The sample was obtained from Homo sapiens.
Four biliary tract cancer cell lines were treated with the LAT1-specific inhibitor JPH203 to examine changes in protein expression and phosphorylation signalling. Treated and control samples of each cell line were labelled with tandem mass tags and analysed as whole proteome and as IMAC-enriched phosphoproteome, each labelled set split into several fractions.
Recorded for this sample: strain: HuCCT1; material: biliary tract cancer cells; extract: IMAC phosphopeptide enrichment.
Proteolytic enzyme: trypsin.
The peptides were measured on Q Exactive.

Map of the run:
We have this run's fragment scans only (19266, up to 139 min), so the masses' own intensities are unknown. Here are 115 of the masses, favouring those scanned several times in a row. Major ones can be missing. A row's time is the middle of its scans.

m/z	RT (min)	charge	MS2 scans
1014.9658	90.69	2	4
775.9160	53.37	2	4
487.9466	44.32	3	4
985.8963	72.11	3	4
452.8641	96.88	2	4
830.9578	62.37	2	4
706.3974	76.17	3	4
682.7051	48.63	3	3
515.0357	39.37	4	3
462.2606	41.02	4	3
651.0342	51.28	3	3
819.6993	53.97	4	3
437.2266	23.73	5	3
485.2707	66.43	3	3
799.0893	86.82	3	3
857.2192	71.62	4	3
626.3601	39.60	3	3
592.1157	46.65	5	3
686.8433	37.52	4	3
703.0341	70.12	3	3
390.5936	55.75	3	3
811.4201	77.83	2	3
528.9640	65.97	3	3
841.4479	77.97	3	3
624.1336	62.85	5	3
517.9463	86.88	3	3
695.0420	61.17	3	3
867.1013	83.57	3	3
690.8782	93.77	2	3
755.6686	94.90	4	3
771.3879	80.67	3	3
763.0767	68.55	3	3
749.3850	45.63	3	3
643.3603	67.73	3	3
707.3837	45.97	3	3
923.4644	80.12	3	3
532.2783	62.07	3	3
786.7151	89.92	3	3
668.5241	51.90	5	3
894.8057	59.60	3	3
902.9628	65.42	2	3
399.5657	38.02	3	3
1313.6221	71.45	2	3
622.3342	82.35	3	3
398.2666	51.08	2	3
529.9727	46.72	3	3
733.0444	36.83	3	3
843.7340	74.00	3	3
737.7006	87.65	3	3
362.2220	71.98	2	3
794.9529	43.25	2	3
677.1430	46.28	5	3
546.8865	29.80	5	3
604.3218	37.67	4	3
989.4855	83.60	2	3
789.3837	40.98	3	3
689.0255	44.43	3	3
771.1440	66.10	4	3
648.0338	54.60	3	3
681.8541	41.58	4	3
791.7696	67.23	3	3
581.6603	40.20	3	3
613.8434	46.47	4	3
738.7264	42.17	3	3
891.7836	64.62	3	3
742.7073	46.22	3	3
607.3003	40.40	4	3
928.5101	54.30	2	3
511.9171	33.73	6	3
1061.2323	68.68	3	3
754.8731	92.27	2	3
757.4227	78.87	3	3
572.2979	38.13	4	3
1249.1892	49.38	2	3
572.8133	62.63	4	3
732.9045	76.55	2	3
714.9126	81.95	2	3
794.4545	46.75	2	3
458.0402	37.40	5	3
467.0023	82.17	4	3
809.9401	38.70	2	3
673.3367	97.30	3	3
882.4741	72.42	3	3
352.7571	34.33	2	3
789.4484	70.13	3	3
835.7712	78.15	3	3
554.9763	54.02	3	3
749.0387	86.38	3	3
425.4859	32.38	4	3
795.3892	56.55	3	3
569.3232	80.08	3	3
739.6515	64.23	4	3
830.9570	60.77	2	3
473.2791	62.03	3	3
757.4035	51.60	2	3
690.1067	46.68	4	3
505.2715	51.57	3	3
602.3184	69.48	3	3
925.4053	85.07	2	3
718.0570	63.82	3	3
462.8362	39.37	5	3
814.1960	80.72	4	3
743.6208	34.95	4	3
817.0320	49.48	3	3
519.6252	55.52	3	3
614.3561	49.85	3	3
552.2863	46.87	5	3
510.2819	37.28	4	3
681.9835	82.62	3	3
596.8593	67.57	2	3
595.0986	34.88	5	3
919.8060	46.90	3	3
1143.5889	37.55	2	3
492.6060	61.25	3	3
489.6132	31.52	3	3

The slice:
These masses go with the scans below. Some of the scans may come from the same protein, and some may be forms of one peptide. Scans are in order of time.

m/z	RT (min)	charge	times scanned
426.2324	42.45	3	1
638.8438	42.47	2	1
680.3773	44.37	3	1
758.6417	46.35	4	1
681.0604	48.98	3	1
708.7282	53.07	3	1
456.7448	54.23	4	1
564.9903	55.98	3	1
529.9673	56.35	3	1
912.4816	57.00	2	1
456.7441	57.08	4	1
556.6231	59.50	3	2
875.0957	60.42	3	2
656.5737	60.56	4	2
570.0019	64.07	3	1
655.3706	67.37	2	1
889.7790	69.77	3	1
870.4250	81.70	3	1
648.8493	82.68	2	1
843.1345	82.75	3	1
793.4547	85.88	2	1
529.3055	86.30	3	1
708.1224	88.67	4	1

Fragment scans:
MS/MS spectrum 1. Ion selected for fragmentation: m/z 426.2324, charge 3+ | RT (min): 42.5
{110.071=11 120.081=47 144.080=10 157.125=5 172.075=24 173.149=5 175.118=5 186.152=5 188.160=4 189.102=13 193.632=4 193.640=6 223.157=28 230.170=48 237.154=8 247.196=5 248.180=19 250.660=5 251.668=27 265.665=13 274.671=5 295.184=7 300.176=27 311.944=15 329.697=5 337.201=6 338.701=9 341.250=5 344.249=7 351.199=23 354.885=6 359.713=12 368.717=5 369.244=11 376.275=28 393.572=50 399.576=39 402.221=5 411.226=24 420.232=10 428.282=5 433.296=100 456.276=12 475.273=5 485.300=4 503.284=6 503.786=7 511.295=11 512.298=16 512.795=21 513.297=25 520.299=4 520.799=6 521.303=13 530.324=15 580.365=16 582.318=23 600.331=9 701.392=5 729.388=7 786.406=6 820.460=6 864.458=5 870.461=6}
Fragment ions: 376.275 -> y1 +K[+229.1629], 433.296 -> y2 +G, 580.365 -> y3 +F, 193.640 -> b1++ +[+229.1629]-R, 237.154 -> b2++ +S, 530.324 -> b3 +G, 265.665 -> b3++, 456.276 -> b2-NH3, 513.297 -> b3-NH3, 300.176 -> b4-H3PO4++, 402.221 -> b6-H3PO4++, 393.572 -> p-H3PO4+++, 420.232 -> p-H2O+++, 120.081 -> F immonium, 230.170 -> tag ion
Candidate sequences:
1. [+229.1629]-RSGS[+79.9663]FGK[+229.1629] | 99%

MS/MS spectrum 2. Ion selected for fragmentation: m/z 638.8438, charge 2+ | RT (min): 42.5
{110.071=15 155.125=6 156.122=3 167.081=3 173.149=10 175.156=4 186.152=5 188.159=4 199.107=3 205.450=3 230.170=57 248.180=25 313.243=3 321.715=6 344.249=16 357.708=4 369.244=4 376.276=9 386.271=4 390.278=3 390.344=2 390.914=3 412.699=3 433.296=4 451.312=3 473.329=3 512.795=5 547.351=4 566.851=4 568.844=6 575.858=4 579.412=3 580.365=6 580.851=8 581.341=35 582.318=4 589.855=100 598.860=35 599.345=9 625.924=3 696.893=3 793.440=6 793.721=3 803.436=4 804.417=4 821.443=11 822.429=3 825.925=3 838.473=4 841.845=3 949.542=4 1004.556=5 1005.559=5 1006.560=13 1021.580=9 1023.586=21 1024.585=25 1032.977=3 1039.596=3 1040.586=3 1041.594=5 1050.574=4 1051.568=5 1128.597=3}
The same neutral mass as scan 1, in a different charge state and at about the same time. The peaks in common include that scan's y1, y2 and y3.
Fragment ions: 376.276 -> y1 +K[+229.1629], 433.296 -> y2 +G, 580.365 -> y3 +F, 386.271 -> b1 +[+229.1629]-R, 793.440 -> y6-H3PO4, 599.345 -> b4-H3PO4, 803.436 -> b6-H3PO4, 589.855 -> p-H3PO4++, 230.170 -> tag ion
Candidate sequences:
1. [+229.1629]-RSGS[+79.9663]FGK[+229.1629] | 60%
2. [+229.1629]-RS[+79.9663]GSFGK[+229.1629] | 40%
Too few site-determining ions to place the modification firmly.

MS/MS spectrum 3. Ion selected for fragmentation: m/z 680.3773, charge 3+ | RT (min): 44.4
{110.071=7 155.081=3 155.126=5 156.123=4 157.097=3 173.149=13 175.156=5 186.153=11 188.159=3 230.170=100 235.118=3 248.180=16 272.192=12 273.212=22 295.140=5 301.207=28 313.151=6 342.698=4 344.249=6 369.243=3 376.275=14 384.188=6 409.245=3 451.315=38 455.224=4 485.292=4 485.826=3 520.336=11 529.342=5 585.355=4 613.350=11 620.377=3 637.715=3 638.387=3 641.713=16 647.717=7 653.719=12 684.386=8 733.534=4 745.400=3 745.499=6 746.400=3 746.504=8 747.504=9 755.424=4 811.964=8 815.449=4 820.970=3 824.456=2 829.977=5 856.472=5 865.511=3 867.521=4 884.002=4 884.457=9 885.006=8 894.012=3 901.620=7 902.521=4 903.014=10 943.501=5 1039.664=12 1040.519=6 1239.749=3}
Fragment ions: 376.275 -> y1 +K[+229.1629], 733.534 -> y2 +K[+229.1629], 901.620 -> y4 +PA, 451.315 -> y4++, 301.207 -> b1 +[+229.1629]-A, 485.292 -> b3 +PS, 613.350 -> b4 +Q, 684.386 -> b5 +A, 755.424 -> b6 +A, 485.826 -> y5-H3PO4++, 529.342 -> y6-H3PO4++, 820.970 -> y12-H3PO4++, 1040.519 -> b9-H3PO4, 273.212 -> a1, 585.355 -> a4, 647.717 -> p-H3PO4+++, 295.140 -> int(PSQ-H2O), 313.151 -> int(PSQ), 384.188 -> int(PSQA), 455.224 -> int(PSQAA), 230.170 -> tag ion
Candidate sequences:
1. [+229.1629]-APSQAAESS[+79.9663]PAK[+229.1629]K[+229.1629] | 98%

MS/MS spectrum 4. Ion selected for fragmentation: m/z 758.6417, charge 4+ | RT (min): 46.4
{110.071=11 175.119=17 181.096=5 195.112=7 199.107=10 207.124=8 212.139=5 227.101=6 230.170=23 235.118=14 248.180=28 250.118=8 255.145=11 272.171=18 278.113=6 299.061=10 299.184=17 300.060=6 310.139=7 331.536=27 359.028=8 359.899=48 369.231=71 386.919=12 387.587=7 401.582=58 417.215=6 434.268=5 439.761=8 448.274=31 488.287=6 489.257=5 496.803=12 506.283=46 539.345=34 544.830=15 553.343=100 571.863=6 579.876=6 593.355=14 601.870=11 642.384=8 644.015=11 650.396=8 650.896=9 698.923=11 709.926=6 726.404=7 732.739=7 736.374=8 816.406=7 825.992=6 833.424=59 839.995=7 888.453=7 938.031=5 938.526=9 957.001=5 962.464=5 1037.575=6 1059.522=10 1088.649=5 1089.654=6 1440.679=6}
Fragment ions: 175.119 -> y1 +R, 272.171 -> y2 +P, 506.283 -> y4 +PH, 736.374 -> y6 +TE, 833.424 -> y7 +P, 417.215 -> y7++, 962.464 -> y8 +E, 1059.522 -> y9 +P, 448.274 -> b6++, 299.184 -> b6+++, 496.803 -> b7++ +P, 331.536 -> b7+++, 553.343 -> b8++ +L, 369.231 -> b8+++, 601.870 -> b9++ +P, 401.582 -> b9+++, 650.396 -> b10++ +P, 698.923 -> b11++ +P, 255.145 -> y2-NH3, 489.257 -> y4-NH3, 816.406 -> y7-NH3, 1440.679 -> y13-H3PO4, 439.761 -> b6-NH3++, 488.287 -> b7-NH3++, 1088.649 -> b8-NH3, 544.830 -> b8-NH3++, 593.355 -> b9-NH3++, 938.031 -> b16-H3PO4++, 181.096 -> int(PT-H2O), 195.112 -> int(PP), 199.107 -> int(PT), 207.124 -> int(PH-CO), 227.101 -> int(PE), 235.118 -> int(PH), 110.071 -> H immonium, 230.170 -> tag ion, 650.896 -> b10++ iso1, 938.526 -> b16-H3PO4++ iso1, 1089.654 -> b8-NH3 iso1
Candidate sequences:
1. [+229.1629]-RRPGAQPLPPPPPSQS[+79.9663]PEPTEPHPR | 70%
2. [+229.1629]-RRPGAQPLPPPPPS[+79.9663]QSPEPTEPHPR | 30%
Too few site-determining ions to place the modification firmly.

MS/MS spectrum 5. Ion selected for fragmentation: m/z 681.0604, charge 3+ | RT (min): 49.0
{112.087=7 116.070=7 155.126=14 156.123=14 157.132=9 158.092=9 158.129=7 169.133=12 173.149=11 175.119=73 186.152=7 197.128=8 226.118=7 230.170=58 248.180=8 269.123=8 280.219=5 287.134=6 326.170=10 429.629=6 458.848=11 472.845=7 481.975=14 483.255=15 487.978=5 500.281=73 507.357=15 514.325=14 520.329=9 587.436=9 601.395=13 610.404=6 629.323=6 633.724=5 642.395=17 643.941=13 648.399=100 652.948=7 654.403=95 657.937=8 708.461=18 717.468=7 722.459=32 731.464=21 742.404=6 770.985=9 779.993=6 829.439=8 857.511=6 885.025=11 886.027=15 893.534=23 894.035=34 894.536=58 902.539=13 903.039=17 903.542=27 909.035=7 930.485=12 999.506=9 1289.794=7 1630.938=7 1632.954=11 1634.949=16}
Fragment ions: 175.119 -> y1 +R, 500.281 -> y4 +PVE, 629.323 -> y5 +E, 742.404 -> y6 +L, 829.439 -> y7 +S, 930.485 -> y8 +T, 472.845 -> b2++ +[+229.1629]-K[+229.1629]K[+229.1629], 158.092 -> y1-NH3, 287.134 -> y2-NH3, 483.255 -> y4-NH3, 999.506 -> y9-H3PO4, 507.357 -> b3-H3PO4++, 601.395 -> b5-H3PO4++, 657.937 -> b6-H3PO4++, 722.459 -> b7-H3PO4++, 770.985 -> b8-H3PO4++, 648.399 -> p-H3PO4+++, 326.170 -> int(EPV), 112.087 -> R-NH3 immonium, 230.170 -> tag ion
Candidate sequences:
1. [+229.1629]-K[+229.1629]K[+229.1629]S[+79.9663]TSLEPVER | 99%

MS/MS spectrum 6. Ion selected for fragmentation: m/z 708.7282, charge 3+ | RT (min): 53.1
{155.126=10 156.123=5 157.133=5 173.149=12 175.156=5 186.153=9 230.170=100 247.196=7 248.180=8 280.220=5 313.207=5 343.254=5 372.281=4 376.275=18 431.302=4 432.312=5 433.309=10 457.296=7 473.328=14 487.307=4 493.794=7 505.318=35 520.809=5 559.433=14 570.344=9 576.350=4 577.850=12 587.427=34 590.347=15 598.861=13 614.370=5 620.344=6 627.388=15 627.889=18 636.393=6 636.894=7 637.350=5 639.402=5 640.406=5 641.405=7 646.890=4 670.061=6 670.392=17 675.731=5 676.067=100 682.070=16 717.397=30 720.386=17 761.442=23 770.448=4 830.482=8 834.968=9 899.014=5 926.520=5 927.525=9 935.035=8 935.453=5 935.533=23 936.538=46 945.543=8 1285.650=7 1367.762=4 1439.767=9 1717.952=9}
Fragment ions: 376.275 -> y1 +K[+229.1629], 505.318 -> y2 +E, 620.344 -> y3 +D, 717.397 -> y4 +P, 830.482 -> y5 +L, 493.794 -> y6++ +R, 637.350 -> y9++ +ASE, 587.427 -> b1 +[+229.1629]-K[+229.1629], 487.307 -> y2-H2O, 1439.767 -> y11-H3PO4, 720.386 -> y11-H3PO4++, 520.809 -> b6-H3PO4++, 598.861 -> b7-H3PO4++, 761.442 -> b10-H3PO4++, 559.433 -> a1, 676.067 -> p-H3PO4+++, 230.170 -> tag ion
Candidate sequences:
1. [+229.1629]-K[+229.1629]PS[+79.9663]ASERLPDEK[+229.1629] | 85%
2. [+229.1629]-K[+229.1629]PSAS[+79.9663]ERLPDEK[+229.1629] | 15%
Too few site-determining ions to place the modification firmly.

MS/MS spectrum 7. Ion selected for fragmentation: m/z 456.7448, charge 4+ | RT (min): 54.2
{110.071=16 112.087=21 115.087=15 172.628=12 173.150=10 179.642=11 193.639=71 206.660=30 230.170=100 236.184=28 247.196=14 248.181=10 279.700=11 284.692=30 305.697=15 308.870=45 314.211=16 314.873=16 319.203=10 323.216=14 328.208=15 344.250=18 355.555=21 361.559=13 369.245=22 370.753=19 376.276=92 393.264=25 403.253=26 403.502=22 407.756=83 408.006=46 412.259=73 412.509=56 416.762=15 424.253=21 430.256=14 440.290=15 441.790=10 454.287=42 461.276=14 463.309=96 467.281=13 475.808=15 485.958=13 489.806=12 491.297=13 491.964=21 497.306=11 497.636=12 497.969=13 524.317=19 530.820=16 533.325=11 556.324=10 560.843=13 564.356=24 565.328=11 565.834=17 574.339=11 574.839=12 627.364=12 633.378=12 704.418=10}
Fragment ions: 376.276 -> y1 +K[+229.1629], 463.309 -> y2 +S, 564.356 -> y3 +T, 193.639 -> b1++ +[+229.1629]-R, 633.378 -> y4-H3PO4, 704.418 -> y5-H3PO4, 530.820 -> y8-H3PO4++, 284.692 -> b3-H3PO4++, 328.208 -> b4-H3PO4++, 112.087 -> R-NH3 immonium, 230.170 -> tag ion
Candidate sequences:
1. [+229.1629]-RLS[+79.9663]SLRAS[+79.9663]TSK[+229.1629] | 85%
2. [+229.1629]-RLS[+79.9663]SLRAST[+79.9663]SK[+229.1629] | 5%
Too few site-determining ions to place the modification firmly.

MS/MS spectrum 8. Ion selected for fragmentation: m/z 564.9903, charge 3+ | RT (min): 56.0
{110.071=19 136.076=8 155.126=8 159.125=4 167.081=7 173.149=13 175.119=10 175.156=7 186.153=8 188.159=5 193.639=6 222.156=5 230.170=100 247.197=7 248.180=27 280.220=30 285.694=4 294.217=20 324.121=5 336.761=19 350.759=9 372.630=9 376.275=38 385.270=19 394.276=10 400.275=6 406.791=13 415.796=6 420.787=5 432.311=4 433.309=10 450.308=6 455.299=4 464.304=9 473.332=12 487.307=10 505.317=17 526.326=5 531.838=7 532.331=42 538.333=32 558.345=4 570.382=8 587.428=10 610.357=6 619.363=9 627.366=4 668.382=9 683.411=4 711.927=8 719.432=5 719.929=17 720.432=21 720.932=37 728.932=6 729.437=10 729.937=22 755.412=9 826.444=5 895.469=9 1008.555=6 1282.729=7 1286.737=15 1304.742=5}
Fragment ions: 376.275 -> y1 +K[+229.1629], 505.317 -> y2 +E, 668.382 -> y3 +Y, 755.412 -> y4 +S, 826.444 -> y5 +A, 587.428 -> b1 +[+229.1629]-K[+229.1629], 294.217 -> b1++, 350.759 -> b2++ +L, 487.307 -> y2-H2O, 895.469 -> y6-H3PO4, 385.270 -> b3-H3PO4++, 420.787 -> b4-H3PO4++, 1008.555 -> b5-NH3, 464.304 -> b5-H3PO4++, 610.357 -> b7-H3PO4++, 532.331 -> p-H3PO4+++, 136.076 -> Y immonium, 230.170 -> tag ion
Candidate sequences:
1. [+229.1629]-K[+229.1629]LS[+79.9663]ASYEK[+229.1629] | 99%

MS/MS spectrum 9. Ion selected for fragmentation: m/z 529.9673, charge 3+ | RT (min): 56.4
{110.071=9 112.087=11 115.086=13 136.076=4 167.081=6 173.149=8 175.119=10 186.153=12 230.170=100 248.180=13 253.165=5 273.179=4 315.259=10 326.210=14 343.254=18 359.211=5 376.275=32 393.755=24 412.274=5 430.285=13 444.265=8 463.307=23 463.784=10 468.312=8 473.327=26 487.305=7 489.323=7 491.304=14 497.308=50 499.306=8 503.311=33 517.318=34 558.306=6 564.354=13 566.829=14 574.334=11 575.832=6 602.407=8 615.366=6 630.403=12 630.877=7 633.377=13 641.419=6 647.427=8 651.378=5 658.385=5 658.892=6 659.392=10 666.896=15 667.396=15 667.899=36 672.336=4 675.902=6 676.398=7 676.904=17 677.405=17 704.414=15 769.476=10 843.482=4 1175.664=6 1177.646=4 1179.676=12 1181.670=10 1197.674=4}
Compared with scan 7, the neutral mass is about 236.07 Da lighter. Recurring here: that scan's y1, y2 and y3.
Fragment ions: 376.275 -> y1 +K[+229.1629], 463.307 -> y2 +S, 564.354 -> y3 +T, 343.254 -> b1 +[+229.1629]-L, 430.285 -> b2 +S, 517.318 -> b3 +S, 630.403 -> b4 +L, 393.755 -> b5++ +R, 633.377 -> y4-H3PO4, 704.414 -> y5-H3PO4, 487.305 -> y7-H3PO4++, 574.334 -> y9-H3PO4++, 412.274 -> b2-H2O, 499.306 -> b3-H2O, 769.476 -> b5-NH3, 463.784 -> b7-H3PO4++, 315.259 -> a1, 489.323 -> a3, 602.407 -> a4, 497.308 -> p-H3PO4+++, 112.087 -> R-NH3 immonium, 230.170 -> tag ion
Candidate sequences:
1. [+229.1629]-LSSLRAS[+79.9663]TSK[+229.1629] | 99%

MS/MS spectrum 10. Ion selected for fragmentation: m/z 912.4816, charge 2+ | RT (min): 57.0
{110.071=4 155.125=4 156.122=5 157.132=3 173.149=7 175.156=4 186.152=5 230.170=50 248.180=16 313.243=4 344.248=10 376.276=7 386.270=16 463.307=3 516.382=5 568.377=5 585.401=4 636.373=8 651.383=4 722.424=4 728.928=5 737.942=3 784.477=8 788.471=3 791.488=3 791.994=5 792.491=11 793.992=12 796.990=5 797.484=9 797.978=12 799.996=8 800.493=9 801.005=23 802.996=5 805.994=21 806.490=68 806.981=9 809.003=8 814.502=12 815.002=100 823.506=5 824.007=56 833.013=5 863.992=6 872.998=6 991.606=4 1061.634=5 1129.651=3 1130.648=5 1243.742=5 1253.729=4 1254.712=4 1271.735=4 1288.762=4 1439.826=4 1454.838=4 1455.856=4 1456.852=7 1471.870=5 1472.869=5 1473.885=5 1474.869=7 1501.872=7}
Fragment ions: 376.276 -> y1 +K[+229.1629], 463.307 -> y2 +S, 651.383 -> y4 +ST, 722.424 -> y5 +A, 991.606 -> y7 +LR, 386.270 -> b1 +[+229.1629]-R, 568.377 -> b3-H3PO4, 230.170 -> tag ion
Candidate sequences:
1. [+229.1629]-RLS[+79.9663]S[+79.9663]LRASTSK[+229.1629] | 90%

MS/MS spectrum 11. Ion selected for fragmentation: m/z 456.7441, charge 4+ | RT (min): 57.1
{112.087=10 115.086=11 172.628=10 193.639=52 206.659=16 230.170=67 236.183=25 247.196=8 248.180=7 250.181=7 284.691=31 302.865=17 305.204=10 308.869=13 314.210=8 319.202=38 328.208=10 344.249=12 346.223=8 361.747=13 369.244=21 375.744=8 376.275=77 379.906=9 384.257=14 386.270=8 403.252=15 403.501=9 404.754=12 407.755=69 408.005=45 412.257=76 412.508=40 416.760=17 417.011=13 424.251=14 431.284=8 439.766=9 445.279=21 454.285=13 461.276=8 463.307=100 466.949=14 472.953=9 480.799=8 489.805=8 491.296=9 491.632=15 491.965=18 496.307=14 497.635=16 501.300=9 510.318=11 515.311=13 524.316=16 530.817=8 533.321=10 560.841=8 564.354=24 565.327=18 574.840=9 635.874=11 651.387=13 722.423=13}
The same neutral mass as scan 10, in a different charge state and at about the same time. Shared peaks include scan 10's b1, y1, y2, y4 and y5.
Fragment ions: 376.275 -> y1 +K[+229.1629], 463.307 -> y2 +S, 564.354 -> y3 +T, 651.387 -> y4 +S, 722.423 -> y5 +A, 439.766 -> y6++ +R, 496.307 -> y7++ +L, 386.270 -> b1 +[+229.1629]-R, 193.639 -> b1++, 250.181 -> b2++ +L, 530.817 -> y8-H3PO4++, 284.691 -> b3-H3PO4++, 112.087 -> R-NH3 immonium, 230.170 -> tag ion
Candidate sequences:
1. [+229.1629]-RLS[+79.9663]S[+79.9663]LRASTSK[+229.1629] | 50%
2. [+229.1629]-RLS[+79.9663]SLRAS[+79.9663]TSK[+229.1629] | 45%
Too few site-determining ions to place the modification firmly.

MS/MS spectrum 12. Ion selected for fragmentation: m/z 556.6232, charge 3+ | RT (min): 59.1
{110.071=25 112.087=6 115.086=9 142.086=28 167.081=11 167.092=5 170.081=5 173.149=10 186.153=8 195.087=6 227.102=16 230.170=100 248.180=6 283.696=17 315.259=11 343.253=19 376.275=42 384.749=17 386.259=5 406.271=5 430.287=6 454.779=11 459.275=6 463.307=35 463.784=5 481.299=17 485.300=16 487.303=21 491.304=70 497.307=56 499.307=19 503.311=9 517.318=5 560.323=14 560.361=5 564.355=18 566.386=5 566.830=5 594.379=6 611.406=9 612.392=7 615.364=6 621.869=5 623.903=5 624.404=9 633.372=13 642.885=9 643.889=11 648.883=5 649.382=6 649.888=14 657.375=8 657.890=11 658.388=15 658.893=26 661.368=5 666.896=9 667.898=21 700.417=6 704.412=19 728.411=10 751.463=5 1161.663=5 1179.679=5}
Compared with scan 9, the neutral mass is about 79.97 Da heavier. Recurring here: that scan's b1, b2, y1, y2 and y3.
Fragment ions: 376.275 -> y1 +K[+229.1629], 463.307 -> y2 +S, 564.355 -> y3 +T, 343.253 -> b1 +[+229.1629]-L, 430.287 -> b2 +S, 633.372 -> y4-H3PO4, 704.412 -> y5-H3PO4, 487.303 -> y7-H3PO4++, 499.307 -> b3-H3PO4, 612.392 -> b4-H3PO4, 384.749 -> b5-H3PO4++, 315.259 -> a1, 112.087 -> R-NH3 immonium, 230.170 -> tag ion
Candidate sequences:
1. [+229.1629]-LSS[+79.9663]LRAS[+79.9663]TSK[+229.1629] | 75%
2. [+229.1629]-LSS[+79.9663]LRAST[+79.9663]SK[+229.1629] | 20%
Too few site-determining ions to place the modification firmly.

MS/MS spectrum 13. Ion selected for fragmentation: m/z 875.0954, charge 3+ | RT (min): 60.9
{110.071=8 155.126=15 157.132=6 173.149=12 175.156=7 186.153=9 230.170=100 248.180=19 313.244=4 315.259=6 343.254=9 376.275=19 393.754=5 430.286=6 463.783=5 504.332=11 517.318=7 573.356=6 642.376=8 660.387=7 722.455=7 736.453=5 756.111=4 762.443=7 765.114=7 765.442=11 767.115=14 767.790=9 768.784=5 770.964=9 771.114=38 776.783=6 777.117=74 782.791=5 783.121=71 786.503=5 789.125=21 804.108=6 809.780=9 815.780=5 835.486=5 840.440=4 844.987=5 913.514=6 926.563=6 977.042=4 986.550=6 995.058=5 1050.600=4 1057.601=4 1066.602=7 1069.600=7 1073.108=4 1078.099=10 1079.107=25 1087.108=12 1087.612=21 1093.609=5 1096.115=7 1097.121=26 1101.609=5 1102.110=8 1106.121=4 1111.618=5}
Fragment ions: 376.275 -> y1 +K[+229.1629], 504.332 -> y2 +Q, 343.254 -> b1 +[+229.1629]-L, 430.286 -> b2 +S, 517.318 -> b3 +S, 786.503 -> b5 +LR, 393.754 -> b5++, 573.356 -> y3-H3PO4, 660.387 -> y4-H3PO4, 926.563 -> b7-H3PO4, 463.783 -> b7-H3PO4++, 736.453 -> b10-H3PO4++, 315.259 -> a1, 230.170 -> tag ion
Candidate sequences:
1. [+229.1629]-LSSLRAS[+79.9663]TSK[+229.1629]S[+79.9663]ESS[+79.9663]QK[+229.1629] | 50%
2. [+229.1629]-LSSLRAS[+79.9663]TSK[+229.1629]S[+79.9663]ES[+79.9663]SQK[+229.1629] | 10%
3. [+229.1629]-LSSLRAS[+79.9663]TS[+79.9663]K[+229.1629]SESS[+79.9663]QK[+229.1629] | 5%
Too few site-determining ions to place the modification firmly.

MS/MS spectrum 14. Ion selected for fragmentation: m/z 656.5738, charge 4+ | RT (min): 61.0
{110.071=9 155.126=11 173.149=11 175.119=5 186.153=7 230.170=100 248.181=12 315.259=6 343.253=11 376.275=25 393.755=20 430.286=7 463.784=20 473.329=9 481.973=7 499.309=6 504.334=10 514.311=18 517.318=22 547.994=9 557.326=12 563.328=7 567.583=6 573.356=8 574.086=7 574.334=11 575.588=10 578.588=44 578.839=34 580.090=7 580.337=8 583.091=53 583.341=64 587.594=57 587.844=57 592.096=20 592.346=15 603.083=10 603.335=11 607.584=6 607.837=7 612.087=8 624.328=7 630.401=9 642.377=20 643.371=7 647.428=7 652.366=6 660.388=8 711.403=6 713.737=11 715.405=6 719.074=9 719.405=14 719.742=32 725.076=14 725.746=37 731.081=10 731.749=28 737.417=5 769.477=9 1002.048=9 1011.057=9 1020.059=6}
Fragment ions: 376.275 -> y1 +K[+229.1629], 504.334 -> y2 +Q, 343.253 -> b1 +[+229.1629]-L, 430.286 -> b2 +S, 517.318 -> b3 +S, 630.401 -> b4 +L, 393.755 -> b5++ +R, 573.356 -> y3-H3PO4, 660.388 -> y4-H3PO4, 499.309 -> b3-H2O, 769.477 -> b5-NH3, 463.784 -> b7-H3PO4++, 514.311 -> b8-H3PO4++, 315.259 -> a1, 230.170 -> tag ion
Candidate sequences:
1. [+229.1629]-LSSLRAS[+79.9663]TSK[+229.1629]S[+79.9663]ESS[+79.9663]QK[+229.1629] | 30%
2. [+229.1629]-LSSLRAS[+79.9663]TS[+79.9663]K[+229.1629]SESS[+79.9663]QK[+229.1629] | 20%
3. [+229.1629]-LSSLRAS[+79.9663]TSK[+229.1629]S[+79.9663]ES[+79.9663]SQK[+229.1629] | 15%
4. [+229.1629]-LSSLRAS[+79.9663]TS[+79.9663]K[+229.1629]SES[+79.9663]SQK[+229.1629] | 10%
Too few site-determining ions to place the modification firmly.

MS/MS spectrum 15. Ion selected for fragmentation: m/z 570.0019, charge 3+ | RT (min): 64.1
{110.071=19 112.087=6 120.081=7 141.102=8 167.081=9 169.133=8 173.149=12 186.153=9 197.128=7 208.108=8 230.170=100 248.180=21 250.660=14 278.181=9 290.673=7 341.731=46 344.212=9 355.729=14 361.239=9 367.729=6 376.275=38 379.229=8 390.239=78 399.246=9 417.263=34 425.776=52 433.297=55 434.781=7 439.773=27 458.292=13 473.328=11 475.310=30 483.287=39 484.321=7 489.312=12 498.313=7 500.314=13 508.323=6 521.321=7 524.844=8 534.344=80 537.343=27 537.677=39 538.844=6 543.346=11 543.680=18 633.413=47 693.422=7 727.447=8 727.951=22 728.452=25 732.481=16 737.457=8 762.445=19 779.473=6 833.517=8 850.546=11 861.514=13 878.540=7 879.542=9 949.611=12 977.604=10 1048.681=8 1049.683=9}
Fragment ions: 376.275 -> y1 +K[+229.1629], 433.297 -> y2 +G, 534.344 -> y3 +T, 633.413 -> y4 +V, 732.481 -> y5 +V, 344.212 -> b1 +[+229.1629]-N, 500.314 -> b2 +R, 250.660 -> b2++, 355.729 -> b4++ +PL, 483.287 -> b2-NH3, 290.673 -> b3-NH3++, 693.422 -> b4-NH3, 779.473 -> b5-H3PO4, 390.239 -> b5-H3PO4++, 878.540 -> b6-H3PO4, 439.773 -> b6-H3PO4++, 977.604 -> b7-H3PO4, 489.312 -> b7-H3PO4++, 538.844 -> b8-H3PO4++, 537.343 -> p-H3PO4+++, 112.087 -> R-NH3 immonium, 230.170 -> tag ion, 537.677 -> p-H3PO4+++ iso1
Candidate sequences:
1. [+229.1629]-NRPLS[+79.9663]VVVTGK[+229.1629] | 99%

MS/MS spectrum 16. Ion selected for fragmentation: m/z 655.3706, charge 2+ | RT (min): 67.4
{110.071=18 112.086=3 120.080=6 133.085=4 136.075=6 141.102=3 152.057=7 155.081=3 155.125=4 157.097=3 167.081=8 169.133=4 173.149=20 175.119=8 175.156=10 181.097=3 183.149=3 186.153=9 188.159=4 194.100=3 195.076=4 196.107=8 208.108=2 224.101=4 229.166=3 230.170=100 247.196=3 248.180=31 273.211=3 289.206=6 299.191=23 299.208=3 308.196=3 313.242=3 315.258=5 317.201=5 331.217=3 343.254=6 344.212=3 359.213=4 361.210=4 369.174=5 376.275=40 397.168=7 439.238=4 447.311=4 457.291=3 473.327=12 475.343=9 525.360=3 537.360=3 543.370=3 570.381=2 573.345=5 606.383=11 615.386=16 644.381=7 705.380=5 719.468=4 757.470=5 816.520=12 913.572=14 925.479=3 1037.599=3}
Fragment ions: 376.275 -> y1 +K[+229.1629], 475.343 -> y2 +V, 606.383 -> y3 +M, 719.468 -> y4 +L, 816.520 -> y5 +P, 913.572 -> y6 +P, 457.291 -> y6++, 397.168 -> b1 +[+229.1629]-S[+79.9663], 369.174 -> a1, 230.170 -> tag ion
Candidate sequences:
1. [+229.1629]-S[+79.9663]PPLMVK[+229.1629] | 99%

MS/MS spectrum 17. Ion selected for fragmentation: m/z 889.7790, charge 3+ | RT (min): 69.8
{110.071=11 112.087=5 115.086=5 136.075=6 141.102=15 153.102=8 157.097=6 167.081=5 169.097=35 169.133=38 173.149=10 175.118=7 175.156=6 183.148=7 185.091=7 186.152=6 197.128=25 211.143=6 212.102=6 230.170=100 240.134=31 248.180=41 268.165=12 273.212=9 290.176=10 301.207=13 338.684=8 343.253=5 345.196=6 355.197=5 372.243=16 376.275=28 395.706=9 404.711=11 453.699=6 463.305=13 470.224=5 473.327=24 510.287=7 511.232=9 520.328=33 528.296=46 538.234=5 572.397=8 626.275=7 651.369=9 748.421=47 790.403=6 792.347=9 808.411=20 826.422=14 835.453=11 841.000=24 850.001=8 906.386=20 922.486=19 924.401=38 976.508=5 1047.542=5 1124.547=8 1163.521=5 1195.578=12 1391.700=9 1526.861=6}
Fragment ions: 376.275 -> y1 +K[+229.1629], 463.305 -> y2 +S, 520.328 -> y3 +G, 651.369 -> y4 +M, 748.421 -> y5 +P, 835.453 -> y6 +S, 922.486 -> y7 +S, 1124.547 -> y9 +SD, 1195.578 -> y10 +A, 1391.700 -> y12 +PV, 301.207 -> b1 +[+229.1629]-A, 372.243 -> b2 +A, 626.275 -> b4 +SS[+79.9663], 924.401 -> b7 +PSN, 1163.521 -> b10 +PAA, 528.296 -> b4-H3PO4, 792.347 -> b6-H2O, 826.422 -> b7-H3PO4, 906.386 -> b7-H2O, 273.212 -> a1, 240.134 -> int(PAA), 268.165 -> int(PVA), 355.197 -> int(PVAS), 470.224 -> int(PVASD), 230.170 -> tag ion
Candidate sequences:
1. [+229.1629]-AASS[+79.9663]PSNPAALPVASDSSPMGSK[+229.1629] | 80%
2. [+229.1629]-AAS[+79.9663]SPSNPAALPVASDSSPMGSK[+229.1629] | 20%
Too few site-determining ions to place the modification firmly.

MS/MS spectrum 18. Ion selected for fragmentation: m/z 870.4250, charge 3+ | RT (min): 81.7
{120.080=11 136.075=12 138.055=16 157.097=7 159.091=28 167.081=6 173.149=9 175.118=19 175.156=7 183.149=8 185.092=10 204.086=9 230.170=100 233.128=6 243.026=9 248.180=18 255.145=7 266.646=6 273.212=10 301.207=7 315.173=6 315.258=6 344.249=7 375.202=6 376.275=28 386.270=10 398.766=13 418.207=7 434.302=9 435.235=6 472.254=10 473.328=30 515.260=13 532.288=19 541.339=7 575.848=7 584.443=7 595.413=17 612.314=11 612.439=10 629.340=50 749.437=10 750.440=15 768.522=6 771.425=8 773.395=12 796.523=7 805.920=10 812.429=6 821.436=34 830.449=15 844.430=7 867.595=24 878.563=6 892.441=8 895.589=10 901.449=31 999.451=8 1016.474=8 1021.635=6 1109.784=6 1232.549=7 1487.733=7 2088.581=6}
Fragment ions: 175.118 -> y1 +R, 435.235 -> y3 +PY, 532.288 -> y4 +P, 266.646 -> y4++, 629.340 -> y5 +P, 315.173 -> y5++, 773.395 -> y7 +GS, 844.430 -> y8 +A, 901.449 -> y9 +G, 1016.474 -> y10 +D, 1232.549 -> y12 +SE, 386.270 -> b1 +[+229.1629]-R, 612.439 -> b3 +LL, 796.523 -> b5 +PS, 398.766 -> b5++, 895.589 -> b6 +V, 541.339 -> b7++ +W, 418.207 -> y3-NH3, 515.260 -> y4-NH3, 612.314 -> y5-NH3, 999.451 -> y10-NH3, 595.413 -> b3-NH3, 878.563 -> b6-NH3, 575.848 -> b8-H3PO4++, 805.920 -> b12-H3PO4++, 584.443 -> a3, 867.595 -> a6, 157.097 -> int(PS-CO), 167.081 -> int(PS-H2O), 185.092 -> int(PS), 136.075 -> Y immonium, 159.091 -> W immonium, 230.170 -> tag ion
Candidate sequences:
1. [+229.1629]-RLLPSVWS[+79.9663]ESEDGAGSPPPYR | 99%

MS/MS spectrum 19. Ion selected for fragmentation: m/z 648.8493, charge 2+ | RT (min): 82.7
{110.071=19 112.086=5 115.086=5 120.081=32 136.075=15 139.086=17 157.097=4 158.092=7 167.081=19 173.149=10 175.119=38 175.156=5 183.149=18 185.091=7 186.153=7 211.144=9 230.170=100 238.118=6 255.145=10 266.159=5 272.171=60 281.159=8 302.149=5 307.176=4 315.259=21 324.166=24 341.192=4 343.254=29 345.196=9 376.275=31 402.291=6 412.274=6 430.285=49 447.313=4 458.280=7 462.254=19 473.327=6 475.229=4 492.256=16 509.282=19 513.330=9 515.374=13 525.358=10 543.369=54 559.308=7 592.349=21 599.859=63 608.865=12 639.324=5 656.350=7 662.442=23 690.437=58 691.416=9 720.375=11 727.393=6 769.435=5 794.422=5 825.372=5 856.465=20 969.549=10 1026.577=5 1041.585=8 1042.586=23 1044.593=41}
Fragment ions: 175.119 -> y1 +R, 272.171 -> y2 +P, 343.254 -> b1 +[+229.1629]-L, 430.285 -> b2 +S, 543.369 -> b3 +L, 690.437 -> b4 +F, 158.092 -> y1-NH3, 255.145 -> y2-NH3, 341.192 -> y3-H3PO4, 509.282 -> y5-H3PO4, 656.350 -> y6-H3PO4, 769.435 -> y7-H3PO4, 856.465 -> y8-H3PO4, 412.274 -> b2-H2O, 525.358 -> b3-H2O, 315.259 -> a1, 402.291 -> a2, 515.374 -> a3, 662.442 -> a4, 599.859 -> p-H3PO4++, 112.086 -> R-NH3 immonium, 120.081 -> F immonium, 230.170 -> tag ion
Candidate sequences:
1. [+229.1629]-LSLFPAS[+79.9663]PR | 99%

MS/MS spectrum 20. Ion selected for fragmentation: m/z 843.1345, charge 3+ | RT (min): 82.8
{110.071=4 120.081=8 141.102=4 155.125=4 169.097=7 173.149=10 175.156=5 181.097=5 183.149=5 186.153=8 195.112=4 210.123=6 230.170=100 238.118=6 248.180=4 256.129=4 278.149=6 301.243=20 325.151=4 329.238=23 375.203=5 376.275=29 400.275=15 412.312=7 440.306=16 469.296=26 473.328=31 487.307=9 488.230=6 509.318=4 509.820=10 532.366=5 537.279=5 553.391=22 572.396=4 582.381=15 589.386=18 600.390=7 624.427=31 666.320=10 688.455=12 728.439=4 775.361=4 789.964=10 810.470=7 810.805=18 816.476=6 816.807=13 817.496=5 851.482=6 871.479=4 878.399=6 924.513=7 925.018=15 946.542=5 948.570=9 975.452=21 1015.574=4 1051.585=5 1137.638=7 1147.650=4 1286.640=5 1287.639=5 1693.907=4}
Fragment ions: 376.275 -> y1 +K[+229.1629], 532.366 -> y3 +GV, 589.386 -> y4 +G, 688.455 -> y5 +V, 817.496 -> y6 +E, 946.542 -> y7 +E, 789.964 -> y10++ +FK[+229.1629]Q, 924.513 -> y13++ +PGD, 329.238 -> b1 +[+229.1629]-V, 400.275 -> b2 +A, 1015.574 -> y15-H3PO4++, 469.296 -> b3-H3PO4, 582.381 -> b4-H3PO4, 851.482 -> b7-H3PO4, 871.479 -> b12-H3PO4++, 301.243 -> a1, 810.470 -> p-H3PO4+++, 120.081 -> F immonium, 230.170 -> tag ion, 810.805 -> p-H3PO4+++ iso1, 925.018 -> y13++ iso1
Candidate sequences:
1. [+229.1629]-VAS[+79.9663]LPGDFK[+229.1629]QEEVGGVK[+229.1629] | 99%

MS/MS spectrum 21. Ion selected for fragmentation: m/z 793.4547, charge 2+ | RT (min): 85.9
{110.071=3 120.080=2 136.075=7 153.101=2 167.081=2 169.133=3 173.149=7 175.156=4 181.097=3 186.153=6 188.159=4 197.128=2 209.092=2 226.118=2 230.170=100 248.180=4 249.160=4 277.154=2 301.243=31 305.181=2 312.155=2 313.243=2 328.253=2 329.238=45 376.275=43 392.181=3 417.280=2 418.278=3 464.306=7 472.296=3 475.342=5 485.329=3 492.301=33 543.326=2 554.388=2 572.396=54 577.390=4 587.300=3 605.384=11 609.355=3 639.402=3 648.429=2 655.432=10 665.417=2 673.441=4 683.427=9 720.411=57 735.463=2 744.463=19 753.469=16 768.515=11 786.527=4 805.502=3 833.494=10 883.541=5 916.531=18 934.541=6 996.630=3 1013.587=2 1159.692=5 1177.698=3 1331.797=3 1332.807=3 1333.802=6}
Fragment ions: 376.275 -> y1 +K[+229.1629], 475.342 -> y2 +V, 572.396 -> y3 +P, 329.238 -> b1 +[+229.1629]-V, 492.301 -> b2 +Y, 605.384 -> b3 +L, 720.411 -> b4 +D, 833.494 -> b5 +L, 554.388 -> y3-H2O, 655.432 -> y4-H3PO4, 768.515 -> y5-H3PO4, 883.541 -> y6-H3PO4, 996.630 -> y7-H3PO4, 1159.692 -> y8-H3PO4, 916.531 -> b6-H3PO4, 1013.587 -> b7-H3PO4, 301.243 -> a1, 464.306 -> a2, 577.390 -> a3, 805.502 -> a5, 744.463 -> p-H3PO4++, 169.133 -> int(PV-CO), 197.128 -> int(PV), 249.160 -> int(YL-CO), 277.154 -> int(YL), 392.181 -> int(YLD), 136.075 -> Y immonium, 230.170 -> tag ion
Candidate sequences:
1. [+229.1629]-VYLDLT[+79.9663]PVK[+229.1629] | 99%

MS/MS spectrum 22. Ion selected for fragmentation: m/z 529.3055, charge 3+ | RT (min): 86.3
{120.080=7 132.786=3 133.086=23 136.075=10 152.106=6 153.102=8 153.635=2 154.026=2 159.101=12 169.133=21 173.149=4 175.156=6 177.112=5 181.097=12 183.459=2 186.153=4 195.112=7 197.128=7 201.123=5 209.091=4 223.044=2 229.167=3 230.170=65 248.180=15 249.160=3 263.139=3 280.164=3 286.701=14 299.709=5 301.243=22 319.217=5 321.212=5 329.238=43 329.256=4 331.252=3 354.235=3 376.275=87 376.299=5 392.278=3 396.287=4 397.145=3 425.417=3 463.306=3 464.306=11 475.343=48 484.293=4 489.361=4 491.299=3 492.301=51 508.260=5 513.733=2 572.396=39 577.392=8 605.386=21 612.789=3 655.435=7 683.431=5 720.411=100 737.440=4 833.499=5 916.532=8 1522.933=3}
The same neutral mass as scan 21, in a different charge state and at about the same time. Recurring here: scan 21's b1, b2, b3, b4, b5, y1, y2 and y3.
Fragment ions: 376.275 -> y1 +K[+229.1629], 475.343 -> y2 +V, 572.396 -> y3 +P, 286.701 -> y3++, 329.238 -> b1 +[+229.1629]-V, 492.301 -> b2 +Y, 605.386 -> b3 +L, 720.411 -> b4 +D, 833.499 -> b5 +L, 655.435 -> y4-H3PO4, 916.532 -> b6-H3PO4, 301.243 -> a1, 464.306 -> a2, 577.392 -> a3, 169.133 -> int(PV-CO), 197.128 -> int(PV), 136.075 -> Y immonium, 230.170 -> tag ion
Candidate sequences:
1. [+229.1629]-VYLDLT[+79.9663]PVK[+229.1629] | 99%

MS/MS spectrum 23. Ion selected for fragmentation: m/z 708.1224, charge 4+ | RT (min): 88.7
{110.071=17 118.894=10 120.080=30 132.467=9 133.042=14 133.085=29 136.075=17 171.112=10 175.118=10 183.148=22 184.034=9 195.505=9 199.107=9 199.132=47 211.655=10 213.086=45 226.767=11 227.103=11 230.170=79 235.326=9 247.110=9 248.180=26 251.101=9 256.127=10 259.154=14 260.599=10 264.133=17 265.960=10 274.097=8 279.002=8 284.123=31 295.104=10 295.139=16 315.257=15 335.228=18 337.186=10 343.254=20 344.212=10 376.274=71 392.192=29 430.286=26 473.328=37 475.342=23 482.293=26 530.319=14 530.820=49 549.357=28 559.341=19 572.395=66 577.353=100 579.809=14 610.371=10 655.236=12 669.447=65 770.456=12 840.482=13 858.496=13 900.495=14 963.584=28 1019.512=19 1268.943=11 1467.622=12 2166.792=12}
Fragment ions: 376.274 -> y1 +K[+229.1629], 475.342 -> y2 +V, 572.395 -> y3 +P, 669.447 -> y4 +P, 335.228 -> y4++, 579.809 -> y9++, 343.254 -> b1 +[+229.1629]-I, 430.286 -> b2 +S, 577.353 -> b3 +F, 858.496 -> b6 +PPS, 963.584 -> y8-H3PO4, 482.293 -> y8-H3PO4++, 530.820 -> y9-H3PO4++, 559.341 -> b3-H2O, 840.482 -> b6-H2O, 315.257 -> a1, 549.357 -> a3, 171.112 -> int(AV), 199.107 -> int(TP), 213.086 -> int(PD), 284.123 -> int(PDA), 120.080 -> F immonium, 133.042 -> C(cam) immonium, 230.170 -> tag ion
Candidate sequences:
1. [+229.1629]-ISFPPSC[+57.0215]PDAVVATPPGAS[+79.9663]PPVK[+229.1629] | 90%

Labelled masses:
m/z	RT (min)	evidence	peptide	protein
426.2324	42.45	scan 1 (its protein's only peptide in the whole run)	[+229.1629]-RSGS[+79.9663]FGK[+229.1629]	KLC2 (rests on one peptide)
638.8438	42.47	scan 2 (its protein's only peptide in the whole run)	[+229.1629]-RSGS[+79.9663]FGK[+229.1629] (site uncertain)	KLC2 (rests on one peptide)
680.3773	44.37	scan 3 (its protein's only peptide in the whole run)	[+229.1629]-APSQAAESS[+79.9663]PAK[+229.1629]K[+229.1629]	REPS2 (rests on one peptide)
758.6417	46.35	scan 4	[+229.1629]-RRPGAQPLPPPPPSQS[+79.9663]PEPTEPHPR (site uncertain)	MBD1
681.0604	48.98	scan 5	[+229.1629]-K[+229.1629]K[+229.1629]S[+79.9663]TSLEPVER	AFAP1L2
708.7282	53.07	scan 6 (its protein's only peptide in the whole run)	[+229.1629]-K[+229.1629]PS[+79.9663]ASERLPDEK[+229.1629] (site uncertain)	PCM1 (rests on one peptide)
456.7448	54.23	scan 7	[+229.1629]-RLS[+79.9663]SLRAS[+79.9663]TSK[+229.1629] (site uncertain)	RPS6
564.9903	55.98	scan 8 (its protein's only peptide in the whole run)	[+229.1629]-K[+229.1629]LS[+79.9663]ASYEK[+229.1629]	BTRC (rests on one peptide)
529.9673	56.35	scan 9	[+229.1629]-LSSLRAS[+79.9663]TSK[+229.1629]	RPS6
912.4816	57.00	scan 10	[+229.1629]-RLS[+79.9663]S[+79.9663]LRASTSK[+229.1629]	RPS6
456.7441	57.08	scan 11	[+229.1629]-RLS[+79.9663]S[+79.9663]LRASTSK[+229.1629] (site uncertain)	RPS6
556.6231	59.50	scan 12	[+229.1629]-LSS[+79.9663]LRAS[+79.9663]TSK[+229.1629] (site uncertain)	RPS6
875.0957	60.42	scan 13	[+229.1629]-LSSLRAS[+79.9663]TSK[+229.1629]S[+79.9663]ESS[+79.9663]QK[+229.1629] (only a guess)	RPS6, if the peptide is right
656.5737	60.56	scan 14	[+229.1629]-LSSLRAS[+79.9663]TSK[+229.1629]S[+79.9663]ESS[+79.9663]QK[+229.1629] (only a guess)	RPS6, if the peptide is right
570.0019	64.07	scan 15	[+229.1629]-NRPLS[+79.9663]VVVTGK[+229.1629]	AFAP1L2
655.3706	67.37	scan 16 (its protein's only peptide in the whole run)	[+229.1629]-S[+79.9663]PPLMVK[+229.1629]	ARHGAP24 (rests on one peptide)
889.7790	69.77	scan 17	[+229.1629]-AASS[+79.9663]PSNPAALPVASDSSPMGSK[+229.1629] (site uncertain)	RAI1
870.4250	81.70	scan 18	[+229.1629]-RLLPSVWS[+79.9663]ESEDGAGSPPPYR	MBD1
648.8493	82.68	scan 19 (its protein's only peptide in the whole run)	[+229.1629]-LSLFPAS[+79.9663]PR	PHLDA2 (rests on one peptide)
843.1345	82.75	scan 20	[+229.1629]-VAS[+79.9663]LPGDFK[+229.1629]QEEVGGVK[+229.1629]	RAI1
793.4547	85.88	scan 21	[+229.1629]-VYLDLT[+79.9663]PVK[+229.1629]	AFAP1L2
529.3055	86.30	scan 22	[+229.1629]-VYLDLT[+79.9663]PVK[+229.1629]	AFAP1L2
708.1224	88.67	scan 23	[+229.1629]-ISFPPSC[+57.0215]PDAVVATPPGAS[+79.9663]PPVK[+229.1629]	AFAP1L2

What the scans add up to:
- Scans 4 and 18: 2 peptides of Methyl-CpG-binding domain protein 1 (MBD1, Q9UIS9). These scans cover residues 282-306 and 384-404 of its 605 residues.
- Scans 5, 15, 21, 22 and 23: 4 peptides of Actin filament-associated protein 1-like 2 (AFAP1L2, Q8N4X5). These scans cover residues 342-352, 536-544, 622-644 and 792-802 of its 818 residues.
- Scans 7, 9, 10, 11 and 12: 2 peptides of Small ribosomal subunit protein eS6 (RPS6, P62753). These scans cover residues 233-243 of its 249 residues. Scans 13 and 14 may belong here too.
- Scans 17 and 20: 2 peptides of Retinoic acid-induced protein 1 (RAI1, Q7Z5J4). These scans cover residues 803-819 and 1105-1127 of its 1906 residues.